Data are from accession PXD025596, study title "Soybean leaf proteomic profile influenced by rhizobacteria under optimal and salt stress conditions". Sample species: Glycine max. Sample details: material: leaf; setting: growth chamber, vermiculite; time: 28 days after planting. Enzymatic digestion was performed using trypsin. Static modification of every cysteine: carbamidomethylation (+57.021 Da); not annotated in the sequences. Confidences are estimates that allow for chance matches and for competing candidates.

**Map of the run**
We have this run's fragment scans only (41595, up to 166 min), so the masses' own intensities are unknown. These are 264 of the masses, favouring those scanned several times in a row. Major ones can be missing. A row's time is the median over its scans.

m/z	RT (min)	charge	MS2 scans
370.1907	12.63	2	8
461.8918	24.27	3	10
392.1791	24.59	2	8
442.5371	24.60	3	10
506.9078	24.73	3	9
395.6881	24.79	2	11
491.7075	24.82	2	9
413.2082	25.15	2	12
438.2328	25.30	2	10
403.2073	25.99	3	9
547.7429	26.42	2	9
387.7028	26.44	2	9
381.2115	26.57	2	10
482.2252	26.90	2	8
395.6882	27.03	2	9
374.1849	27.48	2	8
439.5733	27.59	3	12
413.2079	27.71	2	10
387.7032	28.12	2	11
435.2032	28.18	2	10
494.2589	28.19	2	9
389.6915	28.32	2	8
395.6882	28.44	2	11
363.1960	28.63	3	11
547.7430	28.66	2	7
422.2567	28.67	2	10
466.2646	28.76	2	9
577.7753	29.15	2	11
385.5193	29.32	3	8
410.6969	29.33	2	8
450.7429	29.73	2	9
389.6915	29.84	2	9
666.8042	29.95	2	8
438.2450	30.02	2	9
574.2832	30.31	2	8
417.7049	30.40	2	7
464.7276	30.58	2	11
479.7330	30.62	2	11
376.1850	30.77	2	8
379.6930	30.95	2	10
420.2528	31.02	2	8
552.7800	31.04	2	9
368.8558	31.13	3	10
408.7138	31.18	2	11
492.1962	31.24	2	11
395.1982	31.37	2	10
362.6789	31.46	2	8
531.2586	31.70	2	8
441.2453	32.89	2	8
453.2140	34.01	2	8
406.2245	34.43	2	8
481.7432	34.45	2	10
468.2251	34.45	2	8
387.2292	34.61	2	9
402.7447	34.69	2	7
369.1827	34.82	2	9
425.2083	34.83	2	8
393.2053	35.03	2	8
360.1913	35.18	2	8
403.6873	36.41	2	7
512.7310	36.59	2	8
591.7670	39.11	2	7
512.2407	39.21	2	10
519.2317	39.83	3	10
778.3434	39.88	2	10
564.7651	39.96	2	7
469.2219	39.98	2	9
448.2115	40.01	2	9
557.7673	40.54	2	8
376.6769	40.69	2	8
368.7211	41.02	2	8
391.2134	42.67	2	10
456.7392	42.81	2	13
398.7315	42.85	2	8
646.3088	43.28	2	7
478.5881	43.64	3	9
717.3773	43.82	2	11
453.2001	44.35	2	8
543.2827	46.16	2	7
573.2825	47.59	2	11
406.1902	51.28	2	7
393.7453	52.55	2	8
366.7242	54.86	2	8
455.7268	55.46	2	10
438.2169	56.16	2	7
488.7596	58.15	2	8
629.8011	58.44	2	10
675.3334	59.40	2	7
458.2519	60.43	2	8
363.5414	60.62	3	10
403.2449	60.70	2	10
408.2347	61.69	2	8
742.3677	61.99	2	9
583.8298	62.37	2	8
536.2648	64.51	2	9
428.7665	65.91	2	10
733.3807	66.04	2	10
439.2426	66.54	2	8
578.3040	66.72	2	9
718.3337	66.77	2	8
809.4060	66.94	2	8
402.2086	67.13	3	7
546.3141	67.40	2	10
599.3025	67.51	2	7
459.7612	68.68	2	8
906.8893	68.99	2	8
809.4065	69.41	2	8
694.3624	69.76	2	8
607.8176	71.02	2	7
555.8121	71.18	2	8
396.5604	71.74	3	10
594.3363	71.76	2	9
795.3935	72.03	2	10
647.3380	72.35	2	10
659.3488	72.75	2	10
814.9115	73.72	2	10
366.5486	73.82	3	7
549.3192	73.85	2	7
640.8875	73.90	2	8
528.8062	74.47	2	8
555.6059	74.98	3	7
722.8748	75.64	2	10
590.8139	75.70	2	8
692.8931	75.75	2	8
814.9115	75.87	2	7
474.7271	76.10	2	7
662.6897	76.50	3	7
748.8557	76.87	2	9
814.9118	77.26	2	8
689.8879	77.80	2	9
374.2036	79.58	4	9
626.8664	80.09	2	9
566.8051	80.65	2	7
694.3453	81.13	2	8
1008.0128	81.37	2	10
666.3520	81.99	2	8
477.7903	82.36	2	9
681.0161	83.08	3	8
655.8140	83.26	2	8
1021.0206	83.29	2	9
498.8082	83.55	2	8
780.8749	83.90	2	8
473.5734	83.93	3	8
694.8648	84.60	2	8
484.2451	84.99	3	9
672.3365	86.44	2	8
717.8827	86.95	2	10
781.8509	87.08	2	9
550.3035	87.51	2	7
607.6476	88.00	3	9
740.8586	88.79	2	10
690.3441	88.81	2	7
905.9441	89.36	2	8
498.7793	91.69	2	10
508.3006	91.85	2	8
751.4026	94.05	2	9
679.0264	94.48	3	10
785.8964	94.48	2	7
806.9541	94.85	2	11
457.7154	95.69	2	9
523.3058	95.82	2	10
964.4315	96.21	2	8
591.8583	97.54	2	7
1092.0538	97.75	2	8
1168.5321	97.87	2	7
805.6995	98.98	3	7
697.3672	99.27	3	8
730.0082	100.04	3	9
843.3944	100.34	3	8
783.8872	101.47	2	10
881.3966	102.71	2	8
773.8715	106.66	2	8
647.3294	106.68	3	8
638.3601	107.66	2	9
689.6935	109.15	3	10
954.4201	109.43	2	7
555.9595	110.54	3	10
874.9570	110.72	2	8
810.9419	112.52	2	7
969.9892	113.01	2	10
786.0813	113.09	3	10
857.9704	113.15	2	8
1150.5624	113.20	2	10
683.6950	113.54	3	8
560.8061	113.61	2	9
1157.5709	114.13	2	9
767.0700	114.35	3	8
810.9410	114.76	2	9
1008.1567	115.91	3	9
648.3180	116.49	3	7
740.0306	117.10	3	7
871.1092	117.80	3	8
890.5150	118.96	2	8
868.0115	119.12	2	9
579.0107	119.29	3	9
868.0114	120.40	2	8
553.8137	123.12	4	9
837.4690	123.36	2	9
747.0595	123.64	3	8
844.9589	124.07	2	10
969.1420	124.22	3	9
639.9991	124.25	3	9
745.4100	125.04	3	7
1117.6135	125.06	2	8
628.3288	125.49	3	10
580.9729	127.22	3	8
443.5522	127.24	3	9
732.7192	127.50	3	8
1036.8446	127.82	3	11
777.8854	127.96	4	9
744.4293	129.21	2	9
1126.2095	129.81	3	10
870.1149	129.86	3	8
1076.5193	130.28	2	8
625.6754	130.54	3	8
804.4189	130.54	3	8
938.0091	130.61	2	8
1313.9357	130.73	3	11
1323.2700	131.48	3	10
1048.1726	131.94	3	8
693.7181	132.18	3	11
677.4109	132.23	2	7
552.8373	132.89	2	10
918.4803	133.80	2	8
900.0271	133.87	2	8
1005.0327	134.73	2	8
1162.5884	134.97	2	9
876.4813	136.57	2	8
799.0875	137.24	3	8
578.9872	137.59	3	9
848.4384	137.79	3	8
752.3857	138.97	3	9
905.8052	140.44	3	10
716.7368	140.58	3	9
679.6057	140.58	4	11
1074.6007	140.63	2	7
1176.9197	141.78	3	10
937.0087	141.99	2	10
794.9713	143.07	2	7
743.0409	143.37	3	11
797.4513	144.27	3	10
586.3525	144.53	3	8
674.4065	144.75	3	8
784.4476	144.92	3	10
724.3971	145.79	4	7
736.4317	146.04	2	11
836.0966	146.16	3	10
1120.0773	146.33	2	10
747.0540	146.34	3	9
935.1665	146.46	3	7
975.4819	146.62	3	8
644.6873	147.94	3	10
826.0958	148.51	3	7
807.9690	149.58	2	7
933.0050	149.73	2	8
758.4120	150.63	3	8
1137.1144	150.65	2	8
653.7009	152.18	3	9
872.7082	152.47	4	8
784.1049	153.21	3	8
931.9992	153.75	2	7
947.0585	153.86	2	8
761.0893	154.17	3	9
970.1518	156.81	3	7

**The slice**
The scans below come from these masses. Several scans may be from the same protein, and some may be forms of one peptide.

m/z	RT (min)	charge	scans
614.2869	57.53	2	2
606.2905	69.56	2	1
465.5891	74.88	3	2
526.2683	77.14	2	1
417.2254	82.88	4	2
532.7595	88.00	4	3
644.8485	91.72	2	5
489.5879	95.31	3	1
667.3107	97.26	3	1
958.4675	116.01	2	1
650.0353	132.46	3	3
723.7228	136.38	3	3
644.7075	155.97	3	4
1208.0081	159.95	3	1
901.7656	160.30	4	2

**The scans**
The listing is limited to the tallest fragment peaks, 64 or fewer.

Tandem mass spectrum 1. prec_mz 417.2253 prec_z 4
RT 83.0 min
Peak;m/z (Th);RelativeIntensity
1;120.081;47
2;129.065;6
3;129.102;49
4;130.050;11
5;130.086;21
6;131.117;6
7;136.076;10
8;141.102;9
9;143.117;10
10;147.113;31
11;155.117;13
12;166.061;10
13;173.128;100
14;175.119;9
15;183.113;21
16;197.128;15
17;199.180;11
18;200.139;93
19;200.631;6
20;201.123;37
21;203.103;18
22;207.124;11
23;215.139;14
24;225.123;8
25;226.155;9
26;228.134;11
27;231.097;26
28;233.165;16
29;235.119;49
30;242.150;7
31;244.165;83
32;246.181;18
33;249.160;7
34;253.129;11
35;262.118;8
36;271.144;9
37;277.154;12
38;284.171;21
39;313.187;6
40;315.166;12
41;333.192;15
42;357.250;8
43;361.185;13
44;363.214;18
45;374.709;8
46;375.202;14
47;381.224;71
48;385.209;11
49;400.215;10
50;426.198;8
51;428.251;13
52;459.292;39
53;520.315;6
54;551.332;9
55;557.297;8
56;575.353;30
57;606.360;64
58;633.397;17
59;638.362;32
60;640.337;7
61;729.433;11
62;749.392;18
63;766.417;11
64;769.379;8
Peak labels: b2 (200.14), y3 (381.22), y1-H2O (129.10), y6 (638.36), y1 (147.11), b2-NH3 (183.11), y1-NH3 (130.09), y2 (284.17), y3-H2O (363.21), y7-NH3 (749.39), y7-NH3^2 (375.20), b4 (428.25), b3 (315.17), y7 (766.42), y5 (551.33), b7-H2O (769.38), b5 (557.30), y7-H2O^2 (374.71)
Putative peptide: AKDLETEIQSGLPHK
Reliability: 0.99
From: Uncharacterized protein (PIP2-8, A0A0R0EPA1)

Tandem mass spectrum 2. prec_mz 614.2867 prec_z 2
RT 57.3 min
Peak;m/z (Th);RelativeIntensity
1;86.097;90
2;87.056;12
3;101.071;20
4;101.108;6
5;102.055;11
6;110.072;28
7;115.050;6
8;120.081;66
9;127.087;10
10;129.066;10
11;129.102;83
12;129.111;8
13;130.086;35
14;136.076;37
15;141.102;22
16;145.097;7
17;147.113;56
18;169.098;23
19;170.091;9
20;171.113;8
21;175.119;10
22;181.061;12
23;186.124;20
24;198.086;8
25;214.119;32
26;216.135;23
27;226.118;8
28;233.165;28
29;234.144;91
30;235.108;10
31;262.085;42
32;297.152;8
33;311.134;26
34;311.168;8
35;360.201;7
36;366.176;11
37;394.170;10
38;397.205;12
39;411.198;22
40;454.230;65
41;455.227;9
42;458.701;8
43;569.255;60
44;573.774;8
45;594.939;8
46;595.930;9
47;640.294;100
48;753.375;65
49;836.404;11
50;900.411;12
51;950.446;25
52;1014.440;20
Peak labels: y6 (640.29), y2 (234.14), immonium L/I (86.10), y1-H2O (129.10), y7 (753.38), y4 (454.23), y5 (569.26), y1 (147.11), int(NM(+15.99)) (262.09), immonium Y (136.08), y1-NH3 (130.09), b3 (214.12), b4-NH3 (311.13), y2-H2O (216.14), b5-CH4SO (411.20), y9 (1014.44), a3 (186.12), a2 (87.06), y8 (900.41), y3 (397.21), b2 (115.05), immonium K (101.11)
Putative peptide: GGVNM(+15.99)LADGYSK
Reliability: 0.99
From: Uncharacterized protein (PIP2-8, A0A0R0EPA1)

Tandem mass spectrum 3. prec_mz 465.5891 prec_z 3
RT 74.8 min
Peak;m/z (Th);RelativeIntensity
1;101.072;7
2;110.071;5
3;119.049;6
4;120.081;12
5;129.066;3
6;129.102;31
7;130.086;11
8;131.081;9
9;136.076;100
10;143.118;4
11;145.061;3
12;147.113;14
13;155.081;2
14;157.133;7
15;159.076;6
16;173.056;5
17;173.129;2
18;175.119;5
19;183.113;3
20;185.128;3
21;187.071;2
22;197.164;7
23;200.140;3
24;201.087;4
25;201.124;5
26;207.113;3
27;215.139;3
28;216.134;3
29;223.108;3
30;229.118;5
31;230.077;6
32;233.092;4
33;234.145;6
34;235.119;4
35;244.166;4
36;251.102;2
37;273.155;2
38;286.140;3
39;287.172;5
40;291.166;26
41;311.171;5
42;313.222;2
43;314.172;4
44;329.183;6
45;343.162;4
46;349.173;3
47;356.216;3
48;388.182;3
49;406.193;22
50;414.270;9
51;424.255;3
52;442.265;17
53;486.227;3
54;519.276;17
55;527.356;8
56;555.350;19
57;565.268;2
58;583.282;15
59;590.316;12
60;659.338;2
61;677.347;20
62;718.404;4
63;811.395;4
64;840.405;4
Peak labels: immonium Y (136.08), y1-H2O (129.10), y3 (291.17), y4 (406.19), y7 (677.35), b5 (555.35), b4 (442.27), y5 (519.28), y1 (147.11), y6 (590.32), y1-NH3 (130.09), int(SA-CO) (131.08), a4 (414.27), a5 (527.36), int(AI-CO) (157.13), y2 (234.15), b3 (329.18), int(SA) (159.08), int(ID) (229.12), int(ID-CO) (201.12), int(DG) (173.06), b3-H2O (311.17), int(AEI) (314.17), y8 (840.41), int(YS-H2O) (233.09), int(AE) (201.09), b2-NH3 (183.11), int(GS) (145.06), int(IDG) (286.14), int(AI) (185.13), b4-H2O (424.26), b2 (200.14), int(YS-CO) (223.11), y2-H2O (216.13), int(EIL) (356.22), y4-H2O (388.18), int(YS) (251.10), y3-H2O (273.16), y7-H2O (659.34)
Putative peptide: KAEILYSAIDGSK
Reliability: 0.99
From: Phosphoserine aminotransferase (LOC100779355, I1LI96)

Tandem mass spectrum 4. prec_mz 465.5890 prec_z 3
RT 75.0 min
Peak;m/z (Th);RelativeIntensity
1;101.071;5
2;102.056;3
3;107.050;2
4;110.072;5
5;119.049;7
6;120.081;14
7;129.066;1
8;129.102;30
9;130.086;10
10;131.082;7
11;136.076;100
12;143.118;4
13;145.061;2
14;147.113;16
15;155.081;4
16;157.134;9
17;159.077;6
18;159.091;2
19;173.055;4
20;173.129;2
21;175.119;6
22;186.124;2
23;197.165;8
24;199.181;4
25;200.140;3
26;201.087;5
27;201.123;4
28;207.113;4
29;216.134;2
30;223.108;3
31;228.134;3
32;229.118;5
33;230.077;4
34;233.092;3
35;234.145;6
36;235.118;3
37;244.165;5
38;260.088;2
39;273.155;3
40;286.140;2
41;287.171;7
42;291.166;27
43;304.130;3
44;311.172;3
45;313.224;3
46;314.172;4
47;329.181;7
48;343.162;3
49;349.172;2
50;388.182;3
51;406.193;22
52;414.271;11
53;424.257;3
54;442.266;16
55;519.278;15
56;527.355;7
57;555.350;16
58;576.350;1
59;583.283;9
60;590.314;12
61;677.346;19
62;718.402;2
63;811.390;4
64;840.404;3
Same precursor as scan 3 and at about the same time. Shared peaks include that scan's y1, y2, y3, y4, y5, y6, y7 and y8.
Peak labels: immonium Y (136.08), y1-H2O (129.10), y3 (291.17), y4 (406.19), y7 (677.35), b4 (442.27), y1 (147.11), b5 (555.35), y5 (519.28), y6 (590.31), a4 (414.27), y1-NH3 (130.09), int(SA-CO) (131.08), a5 (527.36), b3 (329.18), y2 (234.15), int(SA) (159.08), int(ID) (229.12), int(AE) (201.09), int(DG) (173.06), int(ID-CO) (201.12), int(AEI) (314.17), y8 (840.40), b2 (200.14), b3-H2O (311.17), b4-H2O (424.26), y4-H2O (388.18), immonium E (102.06), y3-H2O (273.16), int(IDG) (286.14), y2-H2O (216.13), int(DGS) (260.09), int(GS) (145.06)
Putative peptide: KAEILYSAIDGSK
Reliability: 0.99
From: Phosphoserine aminotransferase (LOC100779355, I1LI96)

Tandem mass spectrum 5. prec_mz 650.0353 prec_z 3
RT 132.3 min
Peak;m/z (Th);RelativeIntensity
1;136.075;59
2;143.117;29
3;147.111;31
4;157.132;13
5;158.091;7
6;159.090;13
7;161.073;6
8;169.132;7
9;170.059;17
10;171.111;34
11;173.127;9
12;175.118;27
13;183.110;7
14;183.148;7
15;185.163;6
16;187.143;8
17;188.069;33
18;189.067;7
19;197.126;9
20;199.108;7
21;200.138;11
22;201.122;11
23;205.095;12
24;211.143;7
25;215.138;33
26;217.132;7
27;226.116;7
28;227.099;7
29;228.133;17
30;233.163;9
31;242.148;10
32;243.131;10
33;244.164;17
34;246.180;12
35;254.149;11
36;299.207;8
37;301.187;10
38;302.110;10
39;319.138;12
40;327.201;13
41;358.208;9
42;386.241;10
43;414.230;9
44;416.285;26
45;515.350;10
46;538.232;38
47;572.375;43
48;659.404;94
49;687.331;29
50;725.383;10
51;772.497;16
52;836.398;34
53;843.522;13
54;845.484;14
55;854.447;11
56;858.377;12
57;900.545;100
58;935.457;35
Peak labels: y10 (900.55), y7 (659.40), immonium Y (136.08), y6 (572.38), b5 (538.23), b9 (935.46), b2 (171.11), b8 (836.40), y1 (147.11), a2 (143.12), y4 (416.29), b3 (228.13), y8 (772.50), int(GVGL) (327.20), y9 (843.52), y2 (246.18), int(IS) (201.12), a3 (200.14), y5 (515.35), int(LGA) (242.15), int(IS-CO) (173.13), int(IS-H2O) (183.11)
Putative peptide: AVGYM(+15.99)VAQVLGAISGVGLVK
Reliability: 0.99
From: Uncharacterized protein (PIP2-8, A0A0R0EPA1)

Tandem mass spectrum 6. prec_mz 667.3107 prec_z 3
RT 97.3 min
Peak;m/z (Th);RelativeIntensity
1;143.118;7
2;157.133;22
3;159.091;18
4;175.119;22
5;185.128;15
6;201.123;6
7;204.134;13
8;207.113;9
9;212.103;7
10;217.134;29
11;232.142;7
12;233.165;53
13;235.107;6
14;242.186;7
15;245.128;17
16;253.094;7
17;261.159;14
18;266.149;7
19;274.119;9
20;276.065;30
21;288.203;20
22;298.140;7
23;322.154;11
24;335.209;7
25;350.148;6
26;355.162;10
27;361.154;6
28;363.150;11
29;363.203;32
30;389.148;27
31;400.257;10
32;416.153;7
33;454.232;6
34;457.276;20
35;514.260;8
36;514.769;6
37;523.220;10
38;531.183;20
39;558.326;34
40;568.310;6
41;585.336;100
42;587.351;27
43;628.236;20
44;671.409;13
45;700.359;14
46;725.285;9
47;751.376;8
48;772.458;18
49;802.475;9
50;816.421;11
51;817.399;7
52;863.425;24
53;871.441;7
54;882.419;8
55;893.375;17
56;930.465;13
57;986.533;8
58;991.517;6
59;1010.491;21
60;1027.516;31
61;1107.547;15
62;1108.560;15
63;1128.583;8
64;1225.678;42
Peak labels: y5 (585.34), int(PPPA) (363.20), y7 (863.43), y1 (175.12), y8 (1010.49), b5 (628.24), b4 (531.18), y2 (288.20), b8 (893.38), y9+i (1108.56), y9 (1107.55), y6 (700.36), b6^2 (363.15), int(PFYD) (523.22), b6 (725.29), int(PAE) (298.14), b3 (416.15), int(PPA) (266.15), int(HDP) (350.15), y5-NH3 (568.31)
Putative peptide: DYHDPPPAPFYDPAELR
Reliability: 0.99
From: Uncharacterized protein (PIP2-8, A0A0R0EPA1)

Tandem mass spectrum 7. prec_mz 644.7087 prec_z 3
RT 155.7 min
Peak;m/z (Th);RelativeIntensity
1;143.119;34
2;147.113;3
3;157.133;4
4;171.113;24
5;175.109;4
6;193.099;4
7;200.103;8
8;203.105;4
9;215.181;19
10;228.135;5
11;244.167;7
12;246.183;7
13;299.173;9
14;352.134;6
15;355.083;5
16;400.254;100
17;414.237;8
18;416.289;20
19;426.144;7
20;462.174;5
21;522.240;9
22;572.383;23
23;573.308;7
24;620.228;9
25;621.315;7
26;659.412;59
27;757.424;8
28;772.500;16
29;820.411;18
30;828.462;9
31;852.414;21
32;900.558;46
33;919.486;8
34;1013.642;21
Relative to scan 5, the neutral mass is about 15.98 Da lighter. Shared peaks include scan 5's b3, y1, y2, y4, y6, y7, y8 and y10. Shifted by that mass: scan 5's b5 to 522.24, b8 to 820.41, b9 to 919.49.
Peak labels: y7 (659.41), y10 (900.56), a2 (143.12), b2 (171.11), y6 (572.38), y11 (1013.64), y4 (416.29), b8 (820.41), y8 (772.50), int(VAQ) (299.17), b5 (522.24), b9 (919.49), int(AQ) (200.10), b6 (621.32), y2 (246.18), int(GYM) (352.13), b3 (228.14), y1 (147.11)
Putative peptide: AVGYMVAQVLGAISGVGLVK
Reliability: 0.90
From: Uncharacterized protein (PIP2-8, A0A0R0EPA1)

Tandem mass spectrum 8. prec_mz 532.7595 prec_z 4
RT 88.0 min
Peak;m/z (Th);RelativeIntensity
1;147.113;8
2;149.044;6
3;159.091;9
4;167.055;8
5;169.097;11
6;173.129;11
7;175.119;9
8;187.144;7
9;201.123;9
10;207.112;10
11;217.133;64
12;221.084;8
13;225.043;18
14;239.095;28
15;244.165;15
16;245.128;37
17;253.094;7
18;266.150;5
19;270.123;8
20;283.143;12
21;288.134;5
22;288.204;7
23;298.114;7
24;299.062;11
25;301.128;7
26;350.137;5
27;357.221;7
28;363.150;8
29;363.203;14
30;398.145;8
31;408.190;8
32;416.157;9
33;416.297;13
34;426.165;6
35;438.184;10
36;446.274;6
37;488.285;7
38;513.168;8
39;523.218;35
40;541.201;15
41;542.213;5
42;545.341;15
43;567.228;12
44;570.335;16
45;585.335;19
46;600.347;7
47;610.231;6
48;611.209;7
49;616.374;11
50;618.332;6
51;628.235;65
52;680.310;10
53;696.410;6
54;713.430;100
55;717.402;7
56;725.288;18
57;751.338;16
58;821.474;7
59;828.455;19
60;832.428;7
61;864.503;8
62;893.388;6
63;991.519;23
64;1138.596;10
Compared with scan 6, the neutral mass is about 128.10 Da heavier. The peaks in common include that scan's b3, b5, b6, b6^2 and b8. Moved by the same mass: scan 6's y2 to 416.30 (y3 here), y5 to 713.43 (y6 here), y6 to 828.46 (y7 here), y7 to 991.52 (y8 here), y8 to 1138.60 (y9 here).
Peak labels: y6 (713.43), b5 (628.24), int(PFYD) (523.22), y8 (991.52), y7 (828.46), b6 (725.29), y4 (545.34), int(PPPA) (363.20), y3 (416.30), y5 (616.37), y9 (1138.60), b8-H2O^2 (438.18), b3 (416.16), y1 (147.11), b4-H2O (513.17), b6^2 (363.15), b3-H2O (398.15), int(PFY) (408.19), y6^2 (357.22), int(FYD) (426.17), y10^2 (618.33), b8 (893.39), b5-H2O (610.23), y6-NH3 (696.41), int(PPA) (266.15)
Putative peptide: DYHDPPPAPFYDPAELRK
Reliability: 0.99
From: Uncharacterized protein (PIP2-8, A0A0R0EPA1)

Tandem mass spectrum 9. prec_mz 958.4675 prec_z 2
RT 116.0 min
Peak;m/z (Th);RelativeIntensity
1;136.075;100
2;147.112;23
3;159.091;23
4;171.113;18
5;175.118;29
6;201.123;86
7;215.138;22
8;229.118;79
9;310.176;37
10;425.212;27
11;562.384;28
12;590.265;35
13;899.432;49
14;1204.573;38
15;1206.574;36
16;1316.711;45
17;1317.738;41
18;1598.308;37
Peak labels: immonium Y (136.08), a2 (201.12), b2 (229.12), y7 (899.43), y10 (1204.57), y2 (310.18), int(PVMFD) (590.27), y1 (147.11), int(IG) (171.11)
Putative peptide: DLIGNAQGFTPVMFDYK
Reliability: 0.90
From: Phosphoserine aminotransferase (LOC100779355, I1LI96)

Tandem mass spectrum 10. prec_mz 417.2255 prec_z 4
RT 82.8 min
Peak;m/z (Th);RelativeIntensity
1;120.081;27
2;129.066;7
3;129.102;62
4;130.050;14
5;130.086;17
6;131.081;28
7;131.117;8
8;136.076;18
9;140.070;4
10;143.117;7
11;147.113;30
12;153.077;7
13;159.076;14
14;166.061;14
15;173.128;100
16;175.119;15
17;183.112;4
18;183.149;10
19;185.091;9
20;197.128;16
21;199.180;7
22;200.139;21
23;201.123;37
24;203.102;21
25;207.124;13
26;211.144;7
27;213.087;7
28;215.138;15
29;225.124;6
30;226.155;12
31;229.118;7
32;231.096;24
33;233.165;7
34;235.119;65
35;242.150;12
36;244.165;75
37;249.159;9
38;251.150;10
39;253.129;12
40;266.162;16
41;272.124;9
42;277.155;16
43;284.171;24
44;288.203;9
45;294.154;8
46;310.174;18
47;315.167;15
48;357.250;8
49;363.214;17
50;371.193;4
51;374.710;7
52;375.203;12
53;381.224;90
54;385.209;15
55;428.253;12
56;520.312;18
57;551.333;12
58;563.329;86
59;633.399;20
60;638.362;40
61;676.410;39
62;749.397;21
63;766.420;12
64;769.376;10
The same precursor as scan 1 and at about the same time. The peaks in common include scan 1's b3, b4, y1, y2, y3, y5, y6 and y7.
Peak labels: y3 (381.22), y1-H2O (129.10), y6 (638.36), y1 (147.11), y2 (284.17), b2 (200.14), y7-NH3 (749.40), y3-H2O (363.21), y1-NH3 (130.09), y2-H2O (266.16), b3 (315.17), y5 (551.33), y7-NH3^2 (375.20), b4 (428.25), y7 (766.42), b7-H2O (769.38), y7-H2O^2 (374.71), b2-NH3 (183.11), int(EIQ) (371.19)
Putative peptide: AKDLETEIQSGLPHK
Reliability: 0.99
From: Uncharacterized protein (PIP2-8, A0A0R0EPA1)

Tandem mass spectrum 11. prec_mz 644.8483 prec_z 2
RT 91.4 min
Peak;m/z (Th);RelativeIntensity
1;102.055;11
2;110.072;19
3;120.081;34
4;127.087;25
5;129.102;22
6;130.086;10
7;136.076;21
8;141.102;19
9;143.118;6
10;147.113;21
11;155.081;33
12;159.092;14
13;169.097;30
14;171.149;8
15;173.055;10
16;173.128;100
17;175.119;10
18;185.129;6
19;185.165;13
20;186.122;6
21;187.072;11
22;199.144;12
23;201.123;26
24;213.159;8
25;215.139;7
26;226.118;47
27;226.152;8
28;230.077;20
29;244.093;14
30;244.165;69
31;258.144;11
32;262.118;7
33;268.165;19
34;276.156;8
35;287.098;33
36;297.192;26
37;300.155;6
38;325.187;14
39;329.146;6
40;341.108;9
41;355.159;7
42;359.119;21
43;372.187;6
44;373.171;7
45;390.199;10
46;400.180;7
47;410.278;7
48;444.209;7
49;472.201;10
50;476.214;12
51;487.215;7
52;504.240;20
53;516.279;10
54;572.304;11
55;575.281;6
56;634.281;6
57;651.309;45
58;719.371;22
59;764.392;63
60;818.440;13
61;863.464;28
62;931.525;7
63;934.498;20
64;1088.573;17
Peak labels: a2 (173.13), y6 (764.39), int(GPA) (226.12), y5 (651.31), immonium F (120.08), y7 (863.46), b2 (201.12), y1-H2O (129.10), y1 (147.11), y4 (504.24), y8 (934.50), int(LGP) (268.17), y10 (1088.57), int(GPAV) (325.19), b3 (258.14), immonium E (102.06), y3 (390.20), y9^2 (516.28), y1-NH3 (130.09), y2 (276.16), y4-NH3 (487.22), y3-NH3 (373.17), y3-H2O (372.19), y5-NH3 (634.28)
Putative peptide: SLGPAVIFNNEK
Reliability: 0.99
From: Uncharacterized protein (PIP2-8, A0A0R0EPA1)

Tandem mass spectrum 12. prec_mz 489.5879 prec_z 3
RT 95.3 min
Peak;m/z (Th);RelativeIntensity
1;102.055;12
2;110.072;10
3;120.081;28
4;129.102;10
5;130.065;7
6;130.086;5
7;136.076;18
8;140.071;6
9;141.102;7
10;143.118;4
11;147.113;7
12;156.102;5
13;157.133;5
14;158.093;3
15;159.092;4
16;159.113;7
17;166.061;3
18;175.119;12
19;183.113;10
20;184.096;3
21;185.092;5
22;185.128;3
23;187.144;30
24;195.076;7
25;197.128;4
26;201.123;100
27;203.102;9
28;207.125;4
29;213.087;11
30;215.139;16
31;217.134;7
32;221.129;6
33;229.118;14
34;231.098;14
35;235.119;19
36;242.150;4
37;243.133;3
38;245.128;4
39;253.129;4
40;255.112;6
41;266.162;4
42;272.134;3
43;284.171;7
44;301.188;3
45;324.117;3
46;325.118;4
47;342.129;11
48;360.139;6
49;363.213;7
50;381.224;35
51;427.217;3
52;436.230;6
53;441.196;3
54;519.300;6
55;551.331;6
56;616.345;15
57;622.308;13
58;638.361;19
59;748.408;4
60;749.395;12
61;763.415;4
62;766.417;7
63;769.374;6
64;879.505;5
Against scan 1, the neutral mass is about 199.13 Da lighter. The peaks in common include that scan's y1, y2, y3, y5, y6 and y7. Shifted by that mass: scan 1's b4 to 229.12 (b2 here).
Peak labels: a2 (201.12), y3 (381.22), y6 (638.36), b2 (229.12), immonium E (102.06), y7-NH3 (749.40), int(ETE-H2O) (342.13), immonium H (110.07), y1-H2O (129.10), y1 (147.11), y2 (284.17), y3-H2O (363.21), y7 (766.42), y5 (551.33), int(ETE) (360.14), y8 (879.51), y1-NH3 (130.09), y2-H2O (266.16), y7-H2O (748.41), b4-H2O (441.20)
Putative peptide: DLETEIQSGLPHK
Reliability: 0.99
From: Uncharacterized protein (PIP2-8, A0A0R0EPA1)

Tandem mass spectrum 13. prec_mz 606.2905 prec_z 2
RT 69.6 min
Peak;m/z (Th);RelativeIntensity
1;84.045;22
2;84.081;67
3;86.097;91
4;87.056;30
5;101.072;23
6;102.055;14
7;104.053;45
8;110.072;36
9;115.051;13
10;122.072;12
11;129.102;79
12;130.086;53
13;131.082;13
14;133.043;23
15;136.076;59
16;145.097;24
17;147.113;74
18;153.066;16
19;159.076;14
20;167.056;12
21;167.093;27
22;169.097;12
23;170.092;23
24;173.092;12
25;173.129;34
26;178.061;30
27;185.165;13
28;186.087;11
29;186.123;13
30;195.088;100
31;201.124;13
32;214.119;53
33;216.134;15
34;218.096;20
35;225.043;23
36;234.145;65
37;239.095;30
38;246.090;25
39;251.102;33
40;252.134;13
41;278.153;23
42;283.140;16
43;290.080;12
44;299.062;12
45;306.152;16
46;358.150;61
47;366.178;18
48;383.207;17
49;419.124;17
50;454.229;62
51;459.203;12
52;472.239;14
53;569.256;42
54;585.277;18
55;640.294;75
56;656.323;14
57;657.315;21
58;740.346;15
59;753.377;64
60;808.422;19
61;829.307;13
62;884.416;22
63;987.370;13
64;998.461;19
Against scan 2, this peptide measures about 15.99 Da lighter. Shared peaks include scan 2's b2, b3, y1, y2, y4, y5, y6 and y7. Moved by the same mass: scan 2's y8 to 884.42, y9 to 998.46.
Peak labels: immonium L/I (86.10), y1-H2O (129.10), y6 (640.29), y1 (147.11), immonium K-NH3 (84.08), y2 (234.15), y7 (753.38), y4 (454.23), immonium Y (136.08), b3 (214.12), y1-NH3 (130.09), immonium M (104.05), y5 (569.26), int(YS) (251.10), a2 (87.06), int(NM) (246.09), y8 (884.42), int(NM-CO) (218.10), y9 (998.46), y2-H2O (216.13), b8-H2O (740.35), a3 (186.12), b2 (115.05), b5 (459.20)
Putative peptide: GGVNMLADGYSK
Reliability: 0.99
From: Uncharacterized protein (PIP2-8, A0A0R0EPA1)

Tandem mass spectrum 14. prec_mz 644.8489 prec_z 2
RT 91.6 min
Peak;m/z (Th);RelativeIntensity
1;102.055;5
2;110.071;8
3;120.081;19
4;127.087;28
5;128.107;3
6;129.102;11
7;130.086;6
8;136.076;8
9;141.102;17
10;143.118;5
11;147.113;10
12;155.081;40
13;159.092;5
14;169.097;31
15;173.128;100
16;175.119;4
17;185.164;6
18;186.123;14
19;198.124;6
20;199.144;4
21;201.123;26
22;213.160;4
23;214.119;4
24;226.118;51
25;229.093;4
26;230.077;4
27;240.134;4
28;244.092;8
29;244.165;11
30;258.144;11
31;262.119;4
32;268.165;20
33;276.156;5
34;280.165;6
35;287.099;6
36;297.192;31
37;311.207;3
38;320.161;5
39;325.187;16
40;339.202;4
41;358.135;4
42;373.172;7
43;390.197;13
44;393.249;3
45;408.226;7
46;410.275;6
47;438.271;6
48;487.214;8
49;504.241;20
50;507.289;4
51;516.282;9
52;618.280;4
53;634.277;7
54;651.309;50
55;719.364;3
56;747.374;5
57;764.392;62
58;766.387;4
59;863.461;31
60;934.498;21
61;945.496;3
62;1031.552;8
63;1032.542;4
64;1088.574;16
Same precursor as scan 11 and at about the same time. Shared peaks include that scan's y3, y4, y5, y6, y7, y8, y9^2 and y10.
Peak labels: a2 (173.13), y6 (764.39), int(GPA) (226.12), y5 (651.31), int(GP) (155.08), y7 (863.46), int(PA) (169.10), int(GP-CO) (127.09), b2 (201.12), y8 (934.50), int(LGP) (268.17), y4 (504.24), immonium F (120.08), int(PA-CO) (141.10), y10 (1088.57), int(GPAV) (325.19), y3 (390.20), y1-H2O (129.10), b3 (258.14), y1 (147.11), y9^2 (516.28), y9 (1031.55), y4-NH3 (487.21), int(NE) (244.09), y3-NH3 (373.17), b5-H2O (408.23), y5-NH3 (634.28), y1-NH3 (130.09), int(VI-CO) (185.16), y2 (276.16), immonium E (102.06), b3-H2O (240.13), int(LGPA) (339.20), int(FN) (262.12), b6-H2O (507.29), int(VI) (213.16), int(NNE) (358.14), int(NN) (229.09)
Putative peptide: SLGPAVIFNNEK
Reliability: 0.99
From: Uncharacterized protein (PIP2-8, A0A0R0EPA1)

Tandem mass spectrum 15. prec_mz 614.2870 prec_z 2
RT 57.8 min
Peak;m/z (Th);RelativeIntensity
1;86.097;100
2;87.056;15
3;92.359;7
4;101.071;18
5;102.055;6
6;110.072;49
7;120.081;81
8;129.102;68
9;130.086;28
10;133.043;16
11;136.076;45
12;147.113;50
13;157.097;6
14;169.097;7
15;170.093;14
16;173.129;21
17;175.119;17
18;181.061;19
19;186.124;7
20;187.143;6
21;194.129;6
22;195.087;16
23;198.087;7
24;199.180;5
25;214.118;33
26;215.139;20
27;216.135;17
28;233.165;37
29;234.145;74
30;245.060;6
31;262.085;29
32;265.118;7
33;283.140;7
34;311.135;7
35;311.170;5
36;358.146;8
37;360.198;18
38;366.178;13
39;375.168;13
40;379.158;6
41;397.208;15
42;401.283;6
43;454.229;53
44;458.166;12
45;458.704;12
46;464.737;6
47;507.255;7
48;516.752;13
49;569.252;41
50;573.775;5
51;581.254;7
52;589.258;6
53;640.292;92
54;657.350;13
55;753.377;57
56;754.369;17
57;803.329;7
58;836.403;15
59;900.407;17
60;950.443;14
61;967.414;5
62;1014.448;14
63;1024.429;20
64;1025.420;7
The same precursor as scan 2 and at about the same time. Shared peaks include scan 2's y2, y3, y4, y5, y6, y7, y8 and y9.
Peak labels: immonium L/I (86.10), y6 (640.29), y2 (234.15), y1-H2O (129.10), y7 (753.38), y4 (454.23), y1 (147.11), immonium Y (136.08), y5 (569.25), b3 (214.12), int(NM(+15.99)) (262.09), y1-NH3 (130.09), y2-H2O (216.14), y8 (900.41), y3 (397.21), a2 (87.06), y9 (1014.45), int(NM(+15.99)L) (375.17), b5-NH3 (458.17), b4-NH3 (311.14), a3 (186.12), int(GV) (157.10)
Putative peptide: GGVNM(+15.99)LADGYSK
Reliability: 0.99
From: Uncharacterized protein (PIP2-8, A0A0R0EPA1)

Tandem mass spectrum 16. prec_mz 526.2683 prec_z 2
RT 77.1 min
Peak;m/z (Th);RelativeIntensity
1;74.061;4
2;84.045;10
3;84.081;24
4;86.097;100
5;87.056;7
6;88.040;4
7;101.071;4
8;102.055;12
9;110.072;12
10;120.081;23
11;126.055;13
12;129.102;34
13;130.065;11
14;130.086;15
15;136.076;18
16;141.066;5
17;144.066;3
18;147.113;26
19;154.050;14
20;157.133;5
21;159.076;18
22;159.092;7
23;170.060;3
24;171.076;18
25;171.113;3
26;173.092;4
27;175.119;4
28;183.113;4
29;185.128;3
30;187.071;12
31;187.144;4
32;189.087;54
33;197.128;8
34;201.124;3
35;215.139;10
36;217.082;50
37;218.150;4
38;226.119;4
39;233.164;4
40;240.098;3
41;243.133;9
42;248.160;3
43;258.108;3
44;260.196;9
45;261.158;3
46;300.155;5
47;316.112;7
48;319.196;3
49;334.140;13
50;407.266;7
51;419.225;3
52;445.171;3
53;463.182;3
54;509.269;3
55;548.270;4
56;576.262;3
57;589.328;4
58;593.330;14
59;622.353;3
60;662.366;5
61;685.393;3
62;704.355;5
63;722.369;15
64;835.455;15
Peak labels: immonium L/I (86.10), a2 (189.09), b2 (217.08), y1-H2O (129.10), y1 (147.11), immonium K-NH3 (84.08), immonium F (120.08), int(EG-CO) (159.08), y6 (722.37), y1-NH3 (130.09), y7 (835.46), y5 (593.33), int(GEF) (334.14), int(EG) (187.07), immonium E (102.06), int(EL-CO) (215.14), immonium E-H2O (84.05), int(EL) (243.13), y2 (260.20), int(EGE) (316.11), y3 (407.27), int(LEG) (300.16), y6-H2O (704.36), int(FI-CO) (233.16), int(FI) (261.16), int(EGEF) (463.18)
Putative peptide: SELEGEFIK
Reliability: 0.99
From: Phosphoserine aminotransferase (LOC100779355, I1LI96)

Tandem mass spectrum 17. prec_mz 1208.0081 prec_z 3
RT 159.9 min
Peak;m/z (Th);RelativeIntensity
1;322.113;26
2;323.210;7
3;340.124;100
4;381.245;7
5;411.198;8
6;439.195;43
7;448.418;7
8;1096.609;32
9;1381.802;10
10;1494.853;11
Peak labels: b3 (340.12), b4 (439.20), y11 (1096.61), b3-H2O (322.11), y15 (1494.85), y14 (1381.80), a4 (411.20)
Putative peptide: DSHVPVLAPLPIGFAVFMVHLATIPITGTGINPAR
Reliability: 0.60
From: Uncharacterized protein (PIP2-8, A0A0R0EPA1), if the peptide is right

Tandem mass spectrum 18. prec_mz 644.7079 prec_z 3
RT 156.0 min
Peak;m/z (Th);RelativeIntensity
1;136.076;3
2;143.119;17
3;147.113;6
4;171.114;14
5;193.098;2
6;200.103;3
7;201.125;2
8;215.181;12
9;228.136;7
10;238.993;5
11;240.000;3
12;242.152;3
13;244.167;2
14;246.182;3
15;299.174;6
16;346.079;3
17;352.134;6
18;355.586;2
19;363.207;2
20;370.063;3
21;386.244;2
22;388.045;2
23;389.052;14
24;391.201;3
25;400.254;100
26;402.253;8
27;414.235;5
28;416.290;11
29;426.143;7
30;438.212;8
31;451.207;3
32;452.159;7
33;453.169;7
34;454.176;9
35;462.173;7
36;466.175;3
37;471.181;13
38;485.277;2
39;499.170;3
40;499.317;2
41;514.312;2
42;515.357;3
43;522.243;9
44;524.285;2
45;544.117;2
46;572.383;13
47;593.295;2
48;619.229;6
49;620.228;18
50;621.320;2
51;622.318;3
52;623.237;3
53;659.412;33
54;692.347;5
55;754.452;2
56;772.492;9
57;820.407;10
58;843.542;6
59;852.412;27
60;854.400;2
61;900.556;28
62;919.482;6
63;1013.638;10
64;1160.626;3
The same precursor as scan 7 and at about the same time. Shared peaks include scan 7's y1, y2, y4, y6, y7, y8, y10 and y11.
Peak labels: y7 (659.41), y10 (900.56), a2 (143.12), b2 (171.11), y6 (572.38), y4 (416.29), b8 (820.41), y11 (1013.64), b5 (522.24), y8 (772.49), b3 (228.14), int(VAQ) (299.17), b9 (919.48), int(GYM) (352.13), y1 (147.11), y9 (843.54), b7 (692.35), y2 (246.18), int(LGA) (242.15), immonium Y (136.08), b4 (391.20), y5 (515.36), int(VGYM) (451.21), b12 (1160.63), b6 (621.32), a4 (363.21)
Putative peptide: AVGYMVAQVLGAISGVGLVK
Reliability: 0.90
From: Uncharacterized protein (PIP2-8, A0A0R0EPA1)

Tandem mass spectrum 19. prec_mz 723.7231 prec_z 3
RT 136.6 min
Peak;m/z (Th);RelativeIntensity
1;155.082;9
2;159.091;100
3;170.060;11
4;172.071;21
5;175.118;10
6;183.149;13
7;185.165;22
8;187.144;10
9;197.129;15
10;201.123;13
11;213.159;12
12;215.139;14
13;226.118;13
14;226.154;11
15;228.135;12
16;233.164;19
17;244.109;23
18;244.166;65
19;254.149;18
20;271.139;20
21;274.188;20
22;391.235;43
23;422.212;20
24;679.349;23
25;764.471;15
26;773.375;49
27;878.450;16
Peak labels: immonium W (159.09), y2 (244.17), y3 (391.24), b7 (679.35), b2 (172.07), b4 (422.21), y6 (764.47), int(LN) (228.14), y2-H2O (226.15)
Putative peptide: NGLHVGTPTDLNWLFIFPK
Reliability: 0.90
From: Beta-glucosidase (C6T8A2)

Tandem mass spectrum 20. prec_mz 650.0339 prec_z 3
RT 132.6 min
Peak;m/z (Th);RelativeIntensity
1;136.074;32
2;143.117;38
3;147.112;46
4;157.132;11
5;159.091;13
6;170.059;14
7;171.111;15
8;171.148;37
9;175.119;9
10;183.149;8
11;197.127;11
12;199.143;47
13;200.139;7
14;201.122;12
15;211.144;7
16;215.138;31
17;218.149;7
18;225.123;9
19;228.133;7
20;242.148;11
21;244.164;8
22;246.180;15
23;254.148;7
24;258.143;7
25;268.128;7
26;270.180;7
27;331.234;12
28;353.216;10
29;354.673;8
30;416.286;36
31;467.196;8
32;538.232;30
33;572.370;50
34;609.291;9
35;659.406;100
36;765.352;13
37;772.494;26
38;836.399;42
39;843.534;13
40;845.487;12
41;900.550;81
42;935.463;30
Same precursor as scan 5 and at about the same time. Recurring here: scan 5's y1, y2, y4, y6, y7, y8, y9 and y10.
Peak labels: y7 (659.41), y10 (900.55), y6 (572.37), y1 (147.11), b8 (836.40), a2 (143.12), y4 (416.29), immonium Y (136.07), b5 (538.23), b9 (935.46), y8 (772.49), b2 (171.11), y2 (246.18), y9 (843.53), int(IS) (201.12), int(LGA) (242.15), int(VGYM(+15.99)) (467.20), int(ISG) (258.14), int(VLG) (270.18), a3 (200.14), b3 (228.13)
Putative peptide: AVGYM(+15.99)VAQVLGAISGVGLVK
Reliability: 0.99
From: Uncharacterized protein (PIP2-8, A0A0R0EPA1)

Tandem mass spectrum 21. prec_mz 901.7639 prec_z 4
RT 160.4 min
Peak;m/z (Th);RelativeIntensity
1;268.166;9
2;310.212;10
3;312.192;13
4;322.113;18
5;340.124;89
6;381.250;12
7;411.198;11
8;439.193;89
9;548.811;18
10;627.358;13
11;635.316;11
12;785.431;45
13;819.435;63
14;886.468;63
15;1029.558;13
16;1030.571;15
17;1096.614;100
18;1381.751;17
Peak labels: y11 (1096.61), b4 (439.19), b3 (340.12), y9 (886.47), b8 (819.44), y8 (785.43), y11^2 (548.81), b3-H2O (322.11), b10+i (1030.57), y6 (627.36), int(TIP) (312.19), b10 (1029.56), int(PVLA) (381.25), b6 (635.32), a4 (411.20), int(PVL) (310.21), int(PIG) (268.17)
Putative peptide: DSHVPVLAPLPIGFAVFIVHLATIPITGTGINPAR
Reliability: 0.90
From: a variant or close relative of Uncharacterized protein (PIP2-8, A0A0R0EPA1)

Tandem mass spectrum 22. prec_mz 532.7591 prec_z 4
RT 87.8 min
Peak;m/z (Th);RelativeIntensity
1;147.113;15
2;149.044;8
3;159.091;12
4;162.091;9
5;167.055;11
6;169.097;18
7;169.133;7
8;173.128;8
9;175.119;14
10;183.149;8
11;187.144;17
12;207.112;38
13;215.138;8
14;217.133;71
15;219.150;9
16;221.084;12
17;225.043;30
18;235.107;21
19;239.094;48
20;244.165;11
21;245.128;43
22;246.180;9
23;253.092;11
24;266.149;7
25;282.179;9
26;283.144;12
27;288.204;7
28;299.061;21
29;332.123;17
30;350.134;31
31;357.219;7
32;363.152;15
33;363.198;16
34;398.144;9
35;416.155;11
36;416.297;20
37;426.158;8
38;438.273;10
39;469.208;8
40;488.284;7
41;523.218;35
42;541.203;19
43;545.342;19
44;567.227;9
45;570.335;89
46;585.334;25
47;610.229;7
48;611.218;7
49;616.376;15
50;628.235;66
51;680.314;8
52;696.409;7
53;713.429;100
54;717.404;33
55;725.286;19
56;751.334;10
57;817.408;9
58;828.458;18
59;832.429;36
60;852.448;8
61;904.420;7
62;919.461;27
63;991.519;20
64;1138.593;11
The same precursor as scan 8 and at about the same time. Recurring here: that scan's y3, y4, y5, y6, y6^2, y7, y8 and y9.
Peak labels: y6 (713.43), b5 (628.24), int(PFYD) (523.22), y3 (416.30), y8 (991.52), y4 (545.34), b6 (725.29), y7 (828.46), b6^2 (363.15), y5 (616.38), y1 (147.11), b3 (416.16), y9 (1138.59), b3-H2O (398.14), y6^2 (357.22), int(PPA) (266.15), y6-NH3 (696.41), b5-H2O (610.23)
Putative peptide: DYHDPPPAPFYDPAELRK
Reliability: 0.98
From: Uncharacterized protein (PIP2-8, A0A0R0EPA1)

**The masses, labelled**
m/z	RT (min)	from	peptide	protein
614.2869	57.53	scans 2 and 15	GGVNM(+15.99)LADGYSK	PIP2-8
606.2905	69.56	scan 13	GGVNMLADGYSK	PIP2-8
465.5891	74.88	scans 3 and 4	KAEILYSAIDGSK	Phosphoserine aminotransferase (I1LI96)
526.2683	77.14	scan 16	SELEGEFIK	Phosphoserine aminotransferase (I1LI96)
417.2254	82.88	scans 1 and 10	AKDLETEIQSGLPHK	PIP2-8
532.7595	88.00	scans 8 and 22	DYHDPPPAPFYDPAELRK	PIP2-8
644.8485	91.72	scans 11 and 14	SLGPAVIFNNEK	PIP2-8
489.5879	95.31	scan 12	DLETEIQSGLPHK	PIP2-8
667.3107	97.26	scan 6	DYHDPPPAPFYDPAELR	PIP2-8
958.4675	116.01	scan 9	DLIGNAQGFTPVMFDYK	Phosphoserine aminotransferase (I1LI96)
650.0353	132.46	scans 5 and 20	AVGYM(+15.99)VAQVLGAISGVGLVK	PIP2-8
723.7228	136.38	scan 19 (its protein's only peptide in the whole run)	NGLHVGTPTDLNWLFIFPK	Beta-glucosidase (C6T8A2) (rests on one peptide)
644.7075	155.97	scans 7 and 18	AVGYMVAQVLGAISGVGLVK	PIP2-8
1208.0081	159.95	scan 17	DSHVPVLAPLPIGFAVFMVHLATIPITGTGINPAR (uncertain)	PIP2-8, if the peptide is right
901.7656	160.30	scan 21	DSHVPVLAPLPIGFAVFIVHLATIPITGTGINPAR	a variant or close relative of PIP2-8

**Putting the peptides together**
- Scans 1, 2, 5, 6, 7, 8, 10, 11, 12, 13, 14, 15, 18, 20, 21 and 22: 8 peptides of Uncharacterized protein (PIP2-8, A0A0R0EPA1) or of its close relatives. Scan 17 may belong here too.
- Scans 3, 4, 9 and 16: 3 peptides of Phosphoserine aminotransferase (LOC100779355, I1LI96). These scans cover residues 258-274, 317-329 and 353-361 of its 408 residues.